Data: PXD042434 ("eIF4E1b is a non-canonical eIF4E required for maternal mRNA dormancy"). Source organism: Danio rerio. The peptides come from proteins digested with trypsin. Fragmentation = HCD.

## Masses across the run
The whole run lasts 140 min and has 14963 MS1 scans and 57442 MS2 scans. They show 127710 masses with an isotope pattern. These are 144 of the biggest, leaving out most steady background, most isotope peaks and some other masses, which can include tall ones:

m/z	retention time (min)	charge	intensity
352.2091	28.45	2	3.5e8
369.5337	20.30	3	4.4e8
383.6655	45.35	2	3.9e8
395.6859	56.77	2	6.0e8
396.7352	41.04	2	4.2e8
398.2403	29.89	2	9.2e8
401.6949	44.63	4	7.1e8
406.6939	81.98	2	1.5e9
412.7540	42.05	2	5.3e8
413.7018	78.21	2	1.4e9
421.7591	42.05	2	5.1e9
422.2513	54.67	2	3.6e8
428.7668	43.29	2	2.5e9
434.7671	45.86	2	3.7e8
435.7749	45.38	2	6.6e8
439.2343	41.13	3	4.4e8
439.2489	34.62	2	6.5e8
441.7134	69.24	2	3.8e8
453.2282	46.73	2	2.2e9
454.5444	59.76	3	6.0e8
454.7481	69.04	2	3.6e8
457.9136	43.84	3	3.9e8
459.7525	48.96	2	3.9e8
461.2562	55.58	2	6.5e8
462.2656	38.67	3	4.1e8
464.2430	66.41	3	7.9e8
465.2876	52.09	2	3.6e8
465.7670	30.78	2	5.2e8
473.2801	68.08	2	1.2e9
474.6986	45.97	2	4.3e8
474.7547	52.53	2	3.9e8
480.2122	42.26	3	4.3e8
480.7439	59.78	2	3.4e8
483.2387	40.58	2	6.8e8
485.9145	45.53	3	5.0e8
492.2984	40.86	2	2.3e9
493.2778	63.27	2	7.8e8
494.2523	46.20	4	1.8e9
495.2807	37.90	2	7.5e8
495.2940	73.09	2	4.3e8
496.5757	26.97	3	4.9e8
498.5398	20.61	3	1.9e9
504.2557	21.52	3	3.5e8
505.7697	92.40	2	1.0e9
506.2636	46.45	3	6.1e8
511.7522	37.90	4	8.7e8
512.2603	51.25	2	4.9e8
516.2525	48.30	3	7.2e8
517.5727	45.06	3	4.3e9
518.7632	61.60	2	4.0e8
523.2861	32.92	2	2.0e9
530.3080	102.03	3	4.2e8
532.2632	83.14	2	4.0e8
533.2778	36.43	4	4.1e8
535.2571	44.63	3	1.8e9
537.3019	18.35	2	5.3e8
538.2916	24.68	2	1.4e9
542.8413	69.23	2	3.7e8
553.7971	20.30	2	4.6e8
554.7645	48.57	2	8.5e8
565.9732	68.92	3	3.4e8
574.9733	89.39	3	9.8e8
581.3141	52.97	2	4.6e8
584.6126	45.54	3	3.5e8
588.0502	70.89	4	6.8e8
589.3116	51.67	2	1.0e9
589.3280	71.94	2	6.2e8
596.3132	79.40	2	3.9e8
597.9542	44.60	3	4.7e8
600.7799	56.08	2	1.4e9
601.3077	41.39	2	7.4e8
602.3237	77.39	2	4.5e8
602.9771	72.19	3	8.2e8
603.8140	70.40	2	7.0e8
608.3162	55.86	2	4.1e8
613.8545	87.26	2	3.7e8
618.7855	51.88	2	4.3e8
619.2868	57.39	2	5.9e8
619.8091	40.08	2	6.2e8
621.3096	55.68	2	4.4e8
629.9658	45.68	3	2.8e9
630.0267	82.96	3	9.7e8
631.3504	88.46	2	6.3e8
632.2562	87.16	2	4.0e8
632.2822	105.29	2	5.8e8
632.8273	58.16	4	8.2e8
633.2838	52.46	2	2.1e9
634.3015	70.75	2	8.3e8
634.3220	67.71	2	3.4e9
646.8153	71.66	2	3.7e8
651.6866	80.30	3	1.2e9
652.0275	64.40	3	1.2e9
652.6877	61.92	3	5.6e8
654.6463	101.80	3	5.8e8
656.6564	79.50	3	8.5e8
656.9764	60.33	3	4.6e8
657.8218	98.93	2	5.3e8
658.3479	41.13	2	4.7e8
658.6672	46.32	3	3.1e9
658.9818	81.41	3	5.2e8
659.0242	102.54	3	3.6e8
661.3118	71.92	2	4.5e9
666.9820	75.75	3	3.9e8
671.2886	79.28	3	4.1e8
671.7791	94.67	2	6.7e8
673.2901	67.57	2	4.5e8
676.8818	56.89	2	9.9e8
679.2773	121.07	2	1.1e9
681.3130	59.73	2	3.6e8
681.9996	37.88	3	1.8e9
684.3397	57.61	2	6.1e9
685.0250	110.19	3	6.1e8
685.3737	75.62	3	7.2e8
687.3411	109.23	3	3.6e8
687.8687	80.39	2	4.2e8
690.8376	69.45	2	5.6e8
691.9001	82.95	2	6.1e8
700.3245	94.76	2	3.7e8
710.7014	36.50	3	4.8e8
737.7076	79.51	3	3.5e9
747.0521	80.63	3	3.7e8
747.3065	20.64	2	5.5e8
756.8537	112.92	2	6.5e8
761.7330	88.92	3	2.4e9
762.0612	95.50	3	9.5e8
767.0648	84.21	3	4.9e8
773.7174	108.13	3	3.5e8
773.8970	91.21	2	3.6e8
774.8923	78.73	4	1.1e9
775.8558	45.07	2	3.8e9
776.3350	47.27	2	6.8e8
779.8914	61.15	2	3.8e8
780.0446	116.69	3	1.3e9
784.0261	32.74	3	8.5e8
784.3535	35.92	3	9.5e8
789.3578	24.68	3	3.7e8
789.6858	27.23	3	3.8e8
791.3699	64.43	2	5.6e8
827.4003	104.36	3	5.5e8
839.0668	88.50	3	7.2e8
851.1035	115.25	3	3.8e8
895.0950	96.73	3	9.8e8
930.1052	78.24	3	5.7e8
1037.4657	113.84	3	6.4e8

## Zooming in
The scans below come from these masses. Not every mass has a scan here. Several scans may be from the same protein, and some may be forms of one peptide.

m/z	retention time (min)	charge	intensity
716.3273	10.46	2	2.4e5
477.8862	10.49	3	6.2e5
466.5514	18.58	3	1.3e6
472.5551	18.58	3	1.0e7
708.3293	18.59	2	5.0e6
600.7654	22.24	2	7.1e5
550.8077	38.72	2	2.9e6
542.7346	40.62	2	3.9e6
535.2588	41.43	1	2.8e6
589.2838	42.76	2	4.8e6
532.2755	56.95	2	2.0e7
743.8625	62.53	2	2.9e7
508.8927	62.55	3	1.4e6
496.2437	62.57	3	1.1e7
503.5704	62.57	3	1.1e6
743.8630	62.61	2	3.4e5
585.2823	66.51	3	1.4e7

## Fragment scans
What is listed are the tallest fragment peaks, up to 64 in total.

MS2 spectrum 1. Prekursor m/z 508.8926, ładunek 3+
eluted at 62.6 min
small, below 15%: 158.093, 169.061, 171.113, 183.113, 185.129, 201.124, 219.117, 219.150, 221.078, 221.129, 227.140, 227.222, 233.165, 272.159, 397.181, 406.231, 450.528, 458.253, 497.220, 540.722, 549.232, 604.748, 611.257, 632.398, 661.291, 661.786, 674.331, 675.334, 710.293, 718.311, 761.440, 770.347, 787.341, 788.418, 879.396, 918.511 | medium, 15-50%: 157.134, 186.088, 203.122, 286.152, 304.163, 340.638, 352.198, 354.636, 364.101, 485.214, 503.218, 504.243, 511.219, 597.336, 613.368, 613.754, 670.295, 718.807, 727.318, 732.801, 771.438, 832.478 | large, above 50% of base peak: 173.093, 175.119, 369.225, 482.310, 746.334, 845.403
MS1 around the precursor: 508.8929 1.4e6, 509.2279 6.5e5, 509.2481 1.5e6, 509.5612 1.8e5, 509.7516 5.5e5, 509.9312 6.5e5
Fragment annotation: 158.093 (a2) | 169.061 (b2-NH3) | 175.119 (y1) | 186.088 (b2) | 286.152 (y2-H2O) | 304.163 (y2) | 485.214 (y12 3+) | 503.218 (precursor-NH3 3+) | 504.243 (y4) | 604.748 (y10-H2O 2+) | 613.754 (y10 2+) | 661.291 (y11-H2O 2+) | 661.786 (y11-NH3 2+) | 670.295 (y11 2+) | 718.311 (y12-H2O 2+) | 718.807 (y12-NH3 2+) | 727.318 (y12 2+)
ID: ANLENQIAEAEER and a calcium ion in place of two protons (+37.947 Da), position not fixed by the fragments
Match confidence: 90%

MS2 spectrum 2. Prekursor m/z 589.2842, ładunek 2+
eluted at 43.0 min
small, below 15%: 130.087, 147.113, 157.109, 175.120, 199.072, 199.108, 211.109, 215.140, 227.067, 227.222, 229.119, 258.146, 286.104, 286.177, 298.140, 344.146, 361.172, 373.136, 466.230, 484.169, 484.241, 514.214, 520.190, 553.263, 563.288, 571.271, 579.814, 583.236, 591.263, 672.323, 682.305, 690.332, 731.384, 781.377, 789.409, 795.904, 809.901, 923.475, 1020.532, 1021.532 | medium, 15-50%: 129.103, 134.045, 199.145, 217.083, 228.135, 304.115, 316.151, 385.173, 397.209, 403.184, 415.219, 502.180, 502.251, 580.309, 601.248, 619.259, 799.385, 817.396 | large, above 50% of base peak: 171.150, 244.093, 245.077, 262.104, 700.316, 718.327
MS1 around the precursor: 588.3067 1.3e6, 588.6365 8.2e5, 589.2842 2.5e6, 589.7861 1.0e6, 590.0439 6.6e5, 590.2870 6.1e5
Fragment annotation: 134.045 (y1) | 171.150 (a2) | 199.072 (int. SE-H2O) | 199.145 (b2) | 211.109 (int. EV-H2O) | 217.083 (int. SE) | 228.135 (int. VQ) | 229.119 (int. EV) | 244.093 (y2-H2O) | 245.077 (y2-NH3) | 262.104 (y2) | 286.104 (int. SES-H2O) | 286.177 (b3) | 298.140 (int. VSE-H2O) | 304.115 (int. SES) | 316.151 (int. VSE) | 344.146 (y3-NH3) | 361.172 (y3) | 397.209 (b4-H2O) | 403.184 (int. VSES) | 415.219 (b4) | 484.241 (b5-H2O) | 502.251 (b5) | 571.271 (b6-H2O) | 690.332 (a7) | 700.316 (b7-H2O) | 718.327 (b7) | 799.385 (b8-H2O) | 817.396 (b8)
ID: VVSESSEVVQD
Match confidence: 99%

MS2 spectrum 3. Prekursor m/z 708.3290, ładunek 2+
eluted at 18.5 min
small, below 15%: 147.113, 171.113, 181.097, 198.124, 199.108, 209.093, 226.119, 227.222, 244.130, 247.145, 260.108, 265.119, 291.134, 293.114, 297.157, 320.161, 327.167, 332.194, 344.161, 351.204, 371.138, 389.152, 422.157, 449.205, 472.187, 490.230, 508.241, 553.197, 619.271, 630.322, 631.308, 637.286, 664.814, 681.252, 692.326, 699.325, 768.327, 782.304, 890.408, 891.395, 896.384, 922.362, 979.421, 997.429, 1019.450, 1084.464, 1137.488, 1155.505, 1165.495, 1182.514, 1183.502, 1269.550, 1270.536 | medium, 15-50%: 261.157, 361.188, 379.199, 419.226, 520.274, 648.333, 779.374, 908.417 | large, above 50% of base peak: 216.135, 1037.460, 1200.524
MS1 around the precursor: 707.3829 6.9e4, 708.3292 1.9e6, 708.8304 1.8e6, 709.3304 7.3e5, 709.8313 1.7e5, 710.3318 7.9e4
Fragment annotation: 147.113 (y1) | 198.124 (b2-H2O) | 199.108 (b2-NH3) | 216.135 (b2) | 244.130 (y2-NH3) | 260.108 (int. MQ) | 261.157 (y2) | 265.119 (int. YE-CO) | 293.114 (int. YE) | 332.194 (y3) | 351.204 (a3) | 361.188 (b3-H2O) | 371.138 (int. EMQ-H2O) | 379.199 (b3) | 389.152 (int. EMQ) | 419.226 (y4) | 422.157 (int. YEE) | 490.230 (b4-H2O) | 508.241 (b4) | 520.274 (y5) | 553.197 (int. YEEM) | 619.271 (b5-H2O) | 630.322 (y6-H2O) | 631.308 (y6-NH3) | 637.286 (b5) | 648.333 (y6) | 664.814 (y11 2+) | 699.325 (precursor-H2O 2+) | 768.327 (b6) | 779.374 (y7) | 890.408 (y8-H2O) | 891.395 (y8-NH3) | 896.384 (b7) | 908.417 (y8) | 979.421 (b8-H2O) | 997.429 (b8) | 1019.450 (y9-H2O) | 1037.460 (y9) | 1084.464 (b9) | 1137.488 (b10-H2O) | 1155.505 (b10) | 1182.514 (y10-H2O) | 1183.502 (y10-NH3) | 1200.524 (y10) | 1269.550 (b11)
ID: SKYEEMQTSANK
Match confidence: 99%

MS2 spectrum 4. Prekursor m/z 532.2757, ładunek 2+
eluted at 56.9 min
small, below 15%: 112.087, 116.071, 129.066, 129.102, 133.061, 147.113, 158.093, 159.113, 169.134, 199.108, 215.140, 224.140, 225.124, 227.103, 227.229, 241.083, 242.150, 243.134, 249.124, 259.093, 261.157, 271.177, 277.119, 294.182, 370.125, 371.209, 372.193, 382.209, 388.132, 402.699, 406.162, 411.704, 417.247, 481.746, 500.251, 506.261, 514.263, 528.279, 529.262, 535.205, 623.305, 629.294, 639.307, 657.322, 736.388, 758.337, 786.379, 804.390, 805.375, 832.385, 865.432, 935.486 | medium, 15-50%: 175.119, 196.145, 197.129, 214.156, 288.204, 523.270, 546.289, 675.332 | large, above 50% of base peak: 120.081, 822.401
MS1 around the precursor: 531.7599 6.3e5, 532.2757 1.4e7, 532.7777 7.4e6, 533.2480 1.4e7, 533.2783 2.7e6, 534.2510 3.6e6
Fragment annotation: 112.087 (imm(R-NH3)) | 120.081 (imm(F)) | 158.093 (y1-NH3) | 175.119 (y1) | 214.156 (a2) | 215.140 (int. EI-CO) | 224.140 (b2-H2O) | 225.124 (b2-NH3) | 241.083 (int. EE-H2O) | 242.150 (b2) | 243.134 (int. EI) | 249.124 (int. FE-CO) | 259.093 (int. EE) | 271.177 (y2-NH3) | 277.119 (int. FE) | 288.204 (y2) | 371.209 (b3-H2O) | 372.193 (b3-NH3) | 402.699 (y6-H2O 2+) | 406.162 (int. FEE) | 411.704 (y6 2+) | 417.247 (y3) | 500.251 (b4-H2O) | 523.270 (precursor-H2O 2+) | 528.279 (y4-H2O) | 529.262 (y4-NH3) | 535.205 (int. FEEE) | 546.289 (y4) | 629.294 (b5-H2O) | 657.322 (y5-H2O) | 675.332 (y5) | 758.337 (b6-H2O) | 804.390 (y6-H2O) | 805.375 (y6-NH3) | 822.401 (y6) | 935.486 (y7)
ID: QIFEEEIR
Match confidence: 99%

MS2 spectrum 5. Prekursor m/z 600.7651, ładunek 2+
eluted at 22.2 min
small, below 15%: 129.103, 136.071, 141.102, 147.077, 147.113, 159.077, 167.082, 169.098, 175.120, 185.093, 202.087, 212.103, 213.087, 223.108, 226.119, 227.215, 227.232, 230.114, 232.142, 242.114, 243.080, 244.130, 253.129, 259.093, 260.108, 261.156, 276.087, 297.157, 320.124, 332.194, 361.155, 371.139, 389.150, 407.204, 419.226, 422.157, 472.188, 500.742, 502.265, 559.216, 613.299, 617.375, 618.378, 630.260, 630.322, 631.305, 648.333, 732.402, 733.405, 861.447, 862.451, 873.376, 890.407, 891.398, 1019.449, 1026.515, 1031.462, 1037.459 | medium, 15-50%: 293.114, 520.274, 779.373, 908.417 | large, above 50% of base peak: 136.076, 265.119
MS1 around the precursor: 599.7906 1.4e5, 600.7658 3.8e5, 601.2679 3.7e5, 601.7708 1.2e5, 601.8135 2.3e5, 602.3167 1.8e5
Relative to scan 3, this peptide measures about 215.13 Da lighter. The peaks in common include that scan's y2, y3, y4, y5, y6, y7, y8 and y9. Shifted by that mass: scan 3's b4 to 293.114 (b2 here), b5 to 422.157 (b3 here).
Fragment annotation: 129.103 (y1-H2O) | 136.076 (imm(Y)) | 147.113 (y1) | 159.077 (int. SA) | 212.103 (int. QT-H2O) | 230.114 (int. QT) | 244.130 (y2-NH3) | 259.093 (int. EE) | 260.108 (int. MQ) | 261.156 (y2) | 265.119 (a2) | 293.114 (b2) | 332.194 (y3) | 361.155 (int. MQT) | 371.139 (int. EMQ-H2O) | 389.150 (int. EMQ) | 419.226 (y4) | 422.157 (b3) | 502.265 (y5-H2O) | 520.274 (y5) | 630.322 (y6-H2O) | 631.305 (y6-NH3) | 648.333 (y6) | 779.373 (y7) | 890.407 (y8-H2O) | 891.398 (y8-NH3) | 908.417 (y8) | 1019.449 (y9-H2O) | 1037.459 (y9)
ID: YEEMQTSANK
Match confidence: 99%

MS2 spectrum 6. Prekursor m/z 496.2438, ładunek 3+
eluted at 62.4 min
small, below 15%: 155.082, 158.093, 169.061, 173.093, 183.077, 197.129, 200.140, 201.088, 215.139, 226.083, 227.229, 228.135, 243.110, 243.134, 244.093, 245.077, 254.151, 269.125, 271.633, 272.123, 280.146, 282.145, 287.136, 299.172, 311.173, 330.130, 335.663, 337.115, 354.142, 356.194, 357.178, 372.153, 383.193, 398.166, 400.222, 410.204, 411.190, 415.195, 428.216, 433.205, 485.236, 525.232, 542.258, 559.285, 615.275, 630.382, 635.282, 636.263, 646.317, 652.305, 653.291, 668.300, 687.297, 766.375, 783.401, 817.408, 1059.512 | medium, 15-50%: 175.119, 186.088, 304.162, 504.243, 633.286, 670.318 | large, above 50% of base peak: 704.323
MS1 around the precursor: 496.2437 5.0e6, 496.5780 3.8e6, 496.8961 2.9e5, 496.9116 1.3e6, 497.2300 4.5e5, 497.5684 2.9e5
Against scan 1, this peptide measures about 37.95 Da lighter. The peaks in common include scan 1's b2, y1, y2 and y4.
Fragment annotation: 158.093 (a2) | 169.061 (b2-NH3) | 173.093 (int. AE-CO) | 175.119 (y1) | 183.077 (int. AE-H2O) | 186.088 (b2) | 200.140 (int. NL-CO) | 201.088 (int. AE) | 215.139 (int. LE-CO) | 226.083 (int. EN-H2O) | 228.135 (int. NL) | 243.110 (int. NQ) | 243.134 (int. LE) | 244.093 (int. EN) | 272.123 (int. AEA) | 282.145 (b3-NH3) | 287.136 (y2-NH3) | 299.172 (b3) | 304.162 (y2) | 330.130 (int. EAE) | 354.142 (int. ENQ-H2O) | 356.194 (int. NQI) | 357.178 (int. NLE) | 372.153 (int. ENQ) | 400.222 (a4) | 410.204 (b4-H2O) | 411.190 (b4-NH3) | 415.195 (y3-H2O) | 428.216 (b4) | 433.205 (y3) | 485.236 (int. LENQ) | 504.243 (y4) | 525.232 (b5-NH3) | 542.258 (b5) | 615.275 (y5-H2O) | 633.286 (y5) | 652.305 (b6-H2O) | 653.291 (b6-NH3) | 670.318 (b6) | 687.297 (y6-NH3) | 704.323 (y6) | 766.375 (b7-NH3) | 783.401 (b7) | 817.408 (y7) | 1059.512 (y9)
ID: ANLENQIAEAEER
Match confidence: 99%

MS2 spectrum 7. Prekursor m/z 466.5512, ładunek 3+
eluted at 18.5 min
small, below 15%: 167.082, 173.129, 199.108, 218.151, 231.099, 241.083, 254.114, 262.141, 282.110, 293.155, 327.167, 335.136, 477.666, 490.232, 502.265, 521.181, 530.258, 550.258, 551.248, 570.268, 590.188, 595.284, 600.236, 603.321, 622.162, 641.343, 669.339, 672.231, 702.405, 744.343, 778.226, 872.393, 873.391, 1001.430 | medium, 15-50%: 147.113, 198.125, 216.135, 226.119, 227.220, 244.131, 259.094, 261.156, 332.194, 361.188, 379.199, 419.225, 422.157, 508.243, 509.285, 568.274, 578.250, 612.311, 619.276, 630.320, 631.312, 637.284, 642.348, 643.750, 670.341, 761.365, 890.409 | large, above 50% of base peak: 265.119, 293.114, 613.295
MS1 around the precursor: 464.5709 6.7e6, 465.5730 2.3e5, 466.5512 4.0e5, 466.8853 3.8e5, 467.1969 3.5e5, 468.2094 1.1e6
Compared with scan 3, this peptide measures about 18.01 Da lighter. Recurring here: scan 3's b2, b3, b4, b5, y1, y2, y3 and y4. Shifted by that mass: scan 3's y5 to 502.265, y6 to 630.320, y7 to 761.365, y8 to 890.409.
Fragment annotation: 147.113 (y1) | 198.125 (b2-H2O) | 199.108 (b2-NH3) | 216.135 (b2) | 231.099 (int. EE-CO) | 241.083 (int. EE-H2O) | 244.131 (y2-NH3) | 259.094 (int. EE) | 261.156 (y2) | 265.119 (int. YE-CO) | 293.114 (int. YE) | 332.194 (y3) | 361.188 (b3-H2O) | 379.199 (b3) | 419.225 (y4) | 422.157 (int. YEE) | 490.232 (b4-H2O) | 502.265 (y5) | 508.243 (b4) | 612.311 (y6-H2O) | 613.295 (y6-NH3) | 619.276 (b5-H2O) | 630.320 (y6) | 637.284 (b5) | 744.343 (y7-NH3) | 761.365 (y7) | 872.393 (y8-H2O) | 890.409 (y8) | 1001.430 (y9-H2O)
ID: SKYEEMQT(-h2o)SANK
Match confidence: 90%

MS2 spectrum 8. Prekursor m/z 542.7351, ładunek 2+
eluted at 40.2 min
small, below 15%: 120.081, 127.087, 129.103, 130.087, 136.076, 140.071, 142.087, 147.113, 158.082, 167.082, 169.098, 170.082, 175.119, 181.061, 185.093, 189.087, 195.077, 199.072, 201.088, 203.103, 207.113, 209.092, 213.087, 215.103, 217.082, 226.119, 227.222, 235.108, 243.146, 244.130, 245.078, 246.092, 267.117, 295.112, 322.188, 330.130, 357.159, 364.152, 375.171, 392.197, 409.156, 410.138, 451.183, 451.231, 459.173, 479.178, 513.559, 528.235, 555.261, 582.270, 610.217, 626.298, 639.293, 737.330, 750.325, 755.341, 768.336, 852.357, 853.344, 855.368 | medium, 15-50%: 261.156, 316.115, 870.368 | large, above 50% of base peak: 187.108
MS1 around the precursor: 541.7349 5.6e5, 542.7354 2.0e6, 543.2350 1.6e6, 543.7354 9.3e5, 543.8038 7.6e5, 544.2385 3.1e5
Fragment annotation: 129.103 (y1-H2O) | 130.087 (y1-NH3) | 136.076 (imm(Y)) | 147.113 (y1) | 187.108 (a2) | 201.088 (int. EA) | 207.113 (int. AY-CO) | 215.103 (b2) | 217.082 (int. DE-CO) | 235.108 (int. AY) | 243.146 (y2-H2O) | 244.130 (y2-NH3) | 245.078 (int. DE) | 246.092 (int. MN) | 261.156 (y2) | 267.117 (int. YM-CO) | 295.112 (int. YM) | 316.115 (int. DEA) | 330.130 (b3) | 364.152 (int. EAY) | 375.171 (y3-NH3) | 392.197 (y3) | 409.156 (int. YMN) | 459.173 (b4) | 479.178 (int. DEAY) | 555.261 (y4) | 626.298 (y5) | 737.330 (y6-H2O) | 755.341 (y6) | 852.357 (y7-H2O) | 853.344 (y7-NH3) | 870.368 (y7)
ID: DVDEAYMNK
Match confidence: 99%

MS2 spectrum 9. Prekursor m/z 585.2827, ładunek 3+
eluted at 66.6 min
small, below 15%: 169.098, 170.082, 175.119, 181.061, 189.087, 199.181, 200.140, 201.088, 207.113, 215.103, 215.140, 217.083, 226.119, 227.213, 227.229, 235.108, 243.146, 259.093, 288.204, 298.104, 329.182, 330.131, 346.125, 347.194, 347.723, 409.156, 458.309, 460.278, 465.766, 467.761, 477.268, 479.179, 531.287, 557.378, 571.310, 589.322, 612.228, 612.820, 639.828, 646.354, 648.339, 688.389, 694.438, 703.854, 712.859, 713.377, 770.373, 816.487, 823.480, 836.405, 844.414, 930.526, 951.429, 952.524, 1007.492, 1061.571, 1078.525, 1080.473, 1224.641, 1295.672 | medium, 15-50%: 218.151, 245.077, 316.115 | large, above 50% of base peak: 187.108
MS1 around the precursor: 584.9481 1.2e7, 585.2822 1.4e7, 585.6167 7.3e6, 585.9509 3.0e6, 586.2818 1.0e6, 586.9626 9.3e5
Compared with scan 8, the neutral mass is about 669.37 Da heavier. The peaks in common include scan 8's b2 and b3. Moved by the same mass: that scan's y1 to 816.487 (y7 here), y2 to 930.526 (y8 here), y3 to 1061.571 (y9 here), y4 to 1224.641 (y10 here), y5 to 1295.672 (y11 here).
Fragment annotation: 187.108 (a2) | 200.140 (y2-H2O) | 201.088 (int. EA) | 207.113 (int. AY-CO) | 215.103 (b2) | 217.083 (int. DE-CO) | 218.151 (y2) | 235.108 (int. AY) | 243.146 (int. NK) | 245.077 (int. DE) | 298.104 (int. DEA-H2O) | 316.115 (int. DEA) | 329.182 (y3-H2O) | 330.131 (b3) | 347.194 (y3) | 409.156 (int. YMN) | 460.278 (y4) | 465.766 (y8 2+) | 479.179 (int. DEAY) | 531.287 (y9 2+) | 571.310 (y5-H2O) | 589.322 (y5) | 612.820 (y10 2+) | 639.828 (y11-NH3 2+) | 648.339 (y11 2+) | 688.389 (y6) | 703.854 (y12-H2O 2+) | 712.859 (y12 2+) | 770.373 (y13 2+) | 816.487 (y7) | 930.526 (y8) | 1061.571 (y9) | 1224.641 (y10) | 1295.672 (y11)
ID: DVDEAYMNKVELEAK
Match confidence: 99%

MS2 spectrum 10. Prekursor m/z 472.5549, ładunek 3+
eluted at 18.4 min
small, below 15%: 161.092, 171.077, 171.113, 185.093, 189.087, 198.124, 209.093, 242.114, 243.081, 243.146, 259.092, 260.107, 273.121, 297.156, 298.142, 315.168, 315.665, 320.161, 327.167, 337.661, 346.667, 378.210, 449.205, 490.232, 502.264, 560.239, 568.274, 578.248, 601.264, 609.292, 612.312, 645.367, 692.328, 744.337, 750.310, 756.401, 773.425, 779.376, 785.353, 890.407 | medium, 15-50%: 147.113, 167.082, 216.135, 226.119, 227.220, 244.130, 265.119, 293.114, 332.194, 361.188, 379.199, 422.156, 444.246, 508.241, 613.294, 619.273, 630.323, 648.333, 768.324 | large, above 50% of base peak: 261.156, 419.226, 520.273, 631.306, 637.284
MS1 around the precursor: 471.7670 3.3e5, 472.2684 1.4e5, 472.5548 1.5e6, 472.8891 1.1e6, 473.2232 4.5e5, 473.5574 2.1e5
Same neutral mass as scan 3, in a different charge state and at about the same time. Recurring here: that scan's b6, y1, y2, y3, y4, y5, y6 and y7.
Fragment annotation: 147.113 (y1) | 161.092 (int. TS-CO) | 171.077 (int. TS-H2O) | 189.087 (int. TS) | 198.124 (b2-H2O) | 216.135 (b2) | 243.146 (y2-H2O) | 244.130 (y2-NH3) | 259.092 (int. EE) | 260.107 (int. MQ) | 261.156 (y2) | 265.119 (int. YE-CO) | 273.121 (int. SAN) | 293.114 (int. YE) | 315.168 (y3-NH3) | 315.665 (y6-H2O 2+) | 332.194 (y3) | 361.188 (b3-H2O) | 379.199 (b3) | 419.226 (y4) | 422.156 (int. YEE) | 490.232 (b4-H2O) | 502.264 (y5-H2O) | 508.241 (b4) | 520.273 (y5) | 609.292 (a5) | 619.273 (b5-H2O) | 630.323 (y6-H2O) | 631.306 (y6-NH3) | 637.284 (b5) | 648.333 (y6) | 750.310 (b6-H2O) | 768.324 (b6) | 779.376 (y7) | 890.407 (y8-H2O)
ID: SKYEEMQTSANK
Match confidence: 99%

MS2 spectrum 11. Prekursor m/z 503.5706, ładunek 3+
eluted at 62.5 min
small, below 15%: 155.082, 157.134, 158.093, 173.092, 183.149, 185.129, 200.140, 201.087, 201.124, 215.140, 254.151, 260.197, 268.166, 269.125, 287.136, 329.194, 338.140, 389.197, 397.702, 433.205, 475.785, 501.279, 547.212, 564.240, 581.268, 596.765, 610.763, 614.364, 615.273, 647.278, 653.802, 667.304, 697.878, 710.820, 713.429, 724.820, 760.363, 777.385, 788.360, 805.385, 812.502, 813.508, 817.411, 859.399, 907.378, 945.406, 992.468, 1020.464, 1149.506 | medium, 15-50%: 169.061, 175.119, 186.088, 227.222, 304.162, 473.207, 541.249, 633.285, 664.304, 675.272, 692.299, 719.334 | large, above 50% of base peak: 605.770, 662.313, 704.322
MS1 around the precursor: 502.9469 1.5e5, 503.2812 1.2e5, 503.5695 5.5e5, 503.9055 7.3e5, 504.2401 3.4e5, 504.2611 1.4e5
Relative to scan 6, this peptide measures about 21.98 Da heavier. The peaks in common include scan 6's b2, y1, y2, y3, y5, y6 and y7. Shifted by that mass: scan 6's b5 to 564.240, b6 to 692.299, b7 to 805.385.
Fragment annotation: 157.134 (int. IA-CO) | 158.093 (a2) | 169.061 (b2-NH3) | 173.092 (int. AE-CO) | 175.119 (y1) | 185.129 (int. IA) | 186.088 (b2) | 201.087 (int. AE) | 287.136 (y2-NH3) | 304.162 (y2) | 433.205 (y3) | 547.212 (b5-NH3) | 564.240 (b5) | 596.765 (y10-H2O 2+) | 605.770 (y10 2+) | 615.273 (y5-H2O) | 633.285 (y5) | 653.802 (y11-NH3 2+) | 662.313 (y11 2+) | 664.304 (a6) | 675.272 (b6-NH3) | 692.299 (b6) | 704.322 (y6) | 710.820 (y12-NH3 2+) | 719.334 (y12 2+) | 777.385 (a7) | 788.360 (b7-NH3) | 805.385 (b7) | 817.411 (y7) | 859.399 (b8-NH3)
ID: ANLENQIAEAEER plus a sodium ion in place of a proton (+21.982 Da), site not determined
Match confidence: 90%

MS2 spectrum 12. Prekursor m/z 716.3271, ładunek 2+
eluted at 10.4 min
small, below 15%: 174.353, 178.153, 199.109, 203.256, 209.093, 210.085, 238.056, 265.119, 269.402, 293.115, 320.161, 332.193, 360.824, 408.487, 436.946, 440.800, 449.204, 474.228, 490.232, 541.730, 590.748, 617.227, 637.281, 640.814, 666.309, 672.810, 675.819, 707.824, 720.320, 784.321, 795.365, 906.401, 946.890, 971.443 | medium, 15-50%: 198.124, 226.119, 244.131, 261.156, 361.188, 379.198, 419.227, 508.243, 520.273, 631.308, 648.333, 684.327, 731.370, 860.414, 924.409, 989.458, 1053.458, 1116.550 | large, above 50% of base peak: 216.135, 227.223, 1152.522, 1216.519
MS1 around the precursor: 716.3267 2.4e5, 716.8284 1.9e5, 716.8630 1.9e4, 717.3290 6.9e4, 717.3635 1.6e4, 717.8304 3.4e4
Relative to scan 3, the neutral mass is about 16.00 Da heavier. Shared peaks include that scan's b3, b4, b5, y2, y3, y4, y5 and y6. Shifted by that mass: that scan's b6 to 784.321, y7 to 795.365, y8 to 924.409, y9 to 1053.458, y10 to 1216.519.
Fragment annotation: 198.124 (b2-H2O) | 199.109 (b2-NH3) | 216.135 (b2) | 244.131 (y2-NH3) | 261.156 (y2) | 265.119 (int. YE-CO) | 293.115 (int. YE) | 332.193 (y3) | 361.188 (b3-H2O) | 379.198 (b3) | 419.227 (y4) | 490.232 (b4-H2O) | 508.243 (b4) | 520.273 (y5) | 541.730 (b9-H2O 2+) | 631.308 (y6-NH3) | 637.281 (b5) | 640.814 (y11-CH4SO 2+) | 648.333 (y6) | 672.810 (y11 2+) | 684.327 (precursor-CH4SO 2+) | 720.320 (b6-CH4SO) | 731.370 (y7-CH4SO) | 784.321 (b6) | 795.365 (y7) | 860.414 (y8-CH4SO) | 906.401 (y8-H2O) | 924.409 (y8) | 989.458 (y9-CH4SO) | 1053.458 (y9) | 1152.522 (y10-CH4SO) | 1216.519 (y10)
ID: SKYEEM(ox)QTSANK
Match confidence: 99%

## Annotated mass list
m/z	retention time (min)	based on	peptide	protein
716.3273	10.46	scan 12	SKYEEM(ox)QTSANK	krt8 (or a close relative)
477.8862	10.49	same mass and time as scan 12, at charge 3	SKYEEM(ox)QTSANK	krt8 (or a close relative)
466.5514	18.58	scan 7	SKYEEMQT(-h2o)SANK	krt8 (or a close relative)
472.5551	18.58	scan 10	SKYEEMQTSANK	krt8 (or a close relative)
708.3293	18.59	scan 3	SKYEEMQTSANK	krt8 (or a close relative)
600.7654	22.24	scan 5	YEEMQTSANK	krt8 (or a close relative)
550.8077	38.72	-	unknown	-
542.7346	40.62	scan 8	DVDEAYMNK	krt8 (or a close relative)
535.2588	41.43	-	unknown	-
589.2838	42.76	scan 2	VVSESSEVVQD	krt8 (or a close relative)
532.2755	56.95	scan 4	QIFEEEIR	krt8 (or a close relative)
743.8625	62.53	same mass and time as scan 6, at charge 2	ANLENQIAEAEER	krt8 (or a close relative)
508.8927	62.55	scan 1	ANLENQIAEAEER with a calcium ion in place of two protons (+37.947 Da); the site is not settled	krt8 (or a close relative)
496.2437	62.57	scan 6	ANLENQIAEAEER	krt8 (or a close relative)
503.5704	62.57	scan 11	ANLENQIAEAEER plus a sodium ion in place of a proton (+21.982 Da), site not determined	krt8 (or a close relative)
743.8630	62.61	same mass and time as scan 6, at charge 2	ANLENQIAEAEER	krt8 (or a close relative)
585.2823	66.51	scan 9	DVDEAYMNKVELEAK	krt8 (or a close relative)

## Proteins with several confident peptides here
- Scans 1, 2, 3, 4, 5, 6, 7, 8, 9, 10, 11 and 12: 7 peptides of Keratin, type II cytoskeletal 8 (krt8, Q6NWF6). These scans cover residues 223-237, 250-257, 308-319, 353-365 and 510-520 of its 520 residues.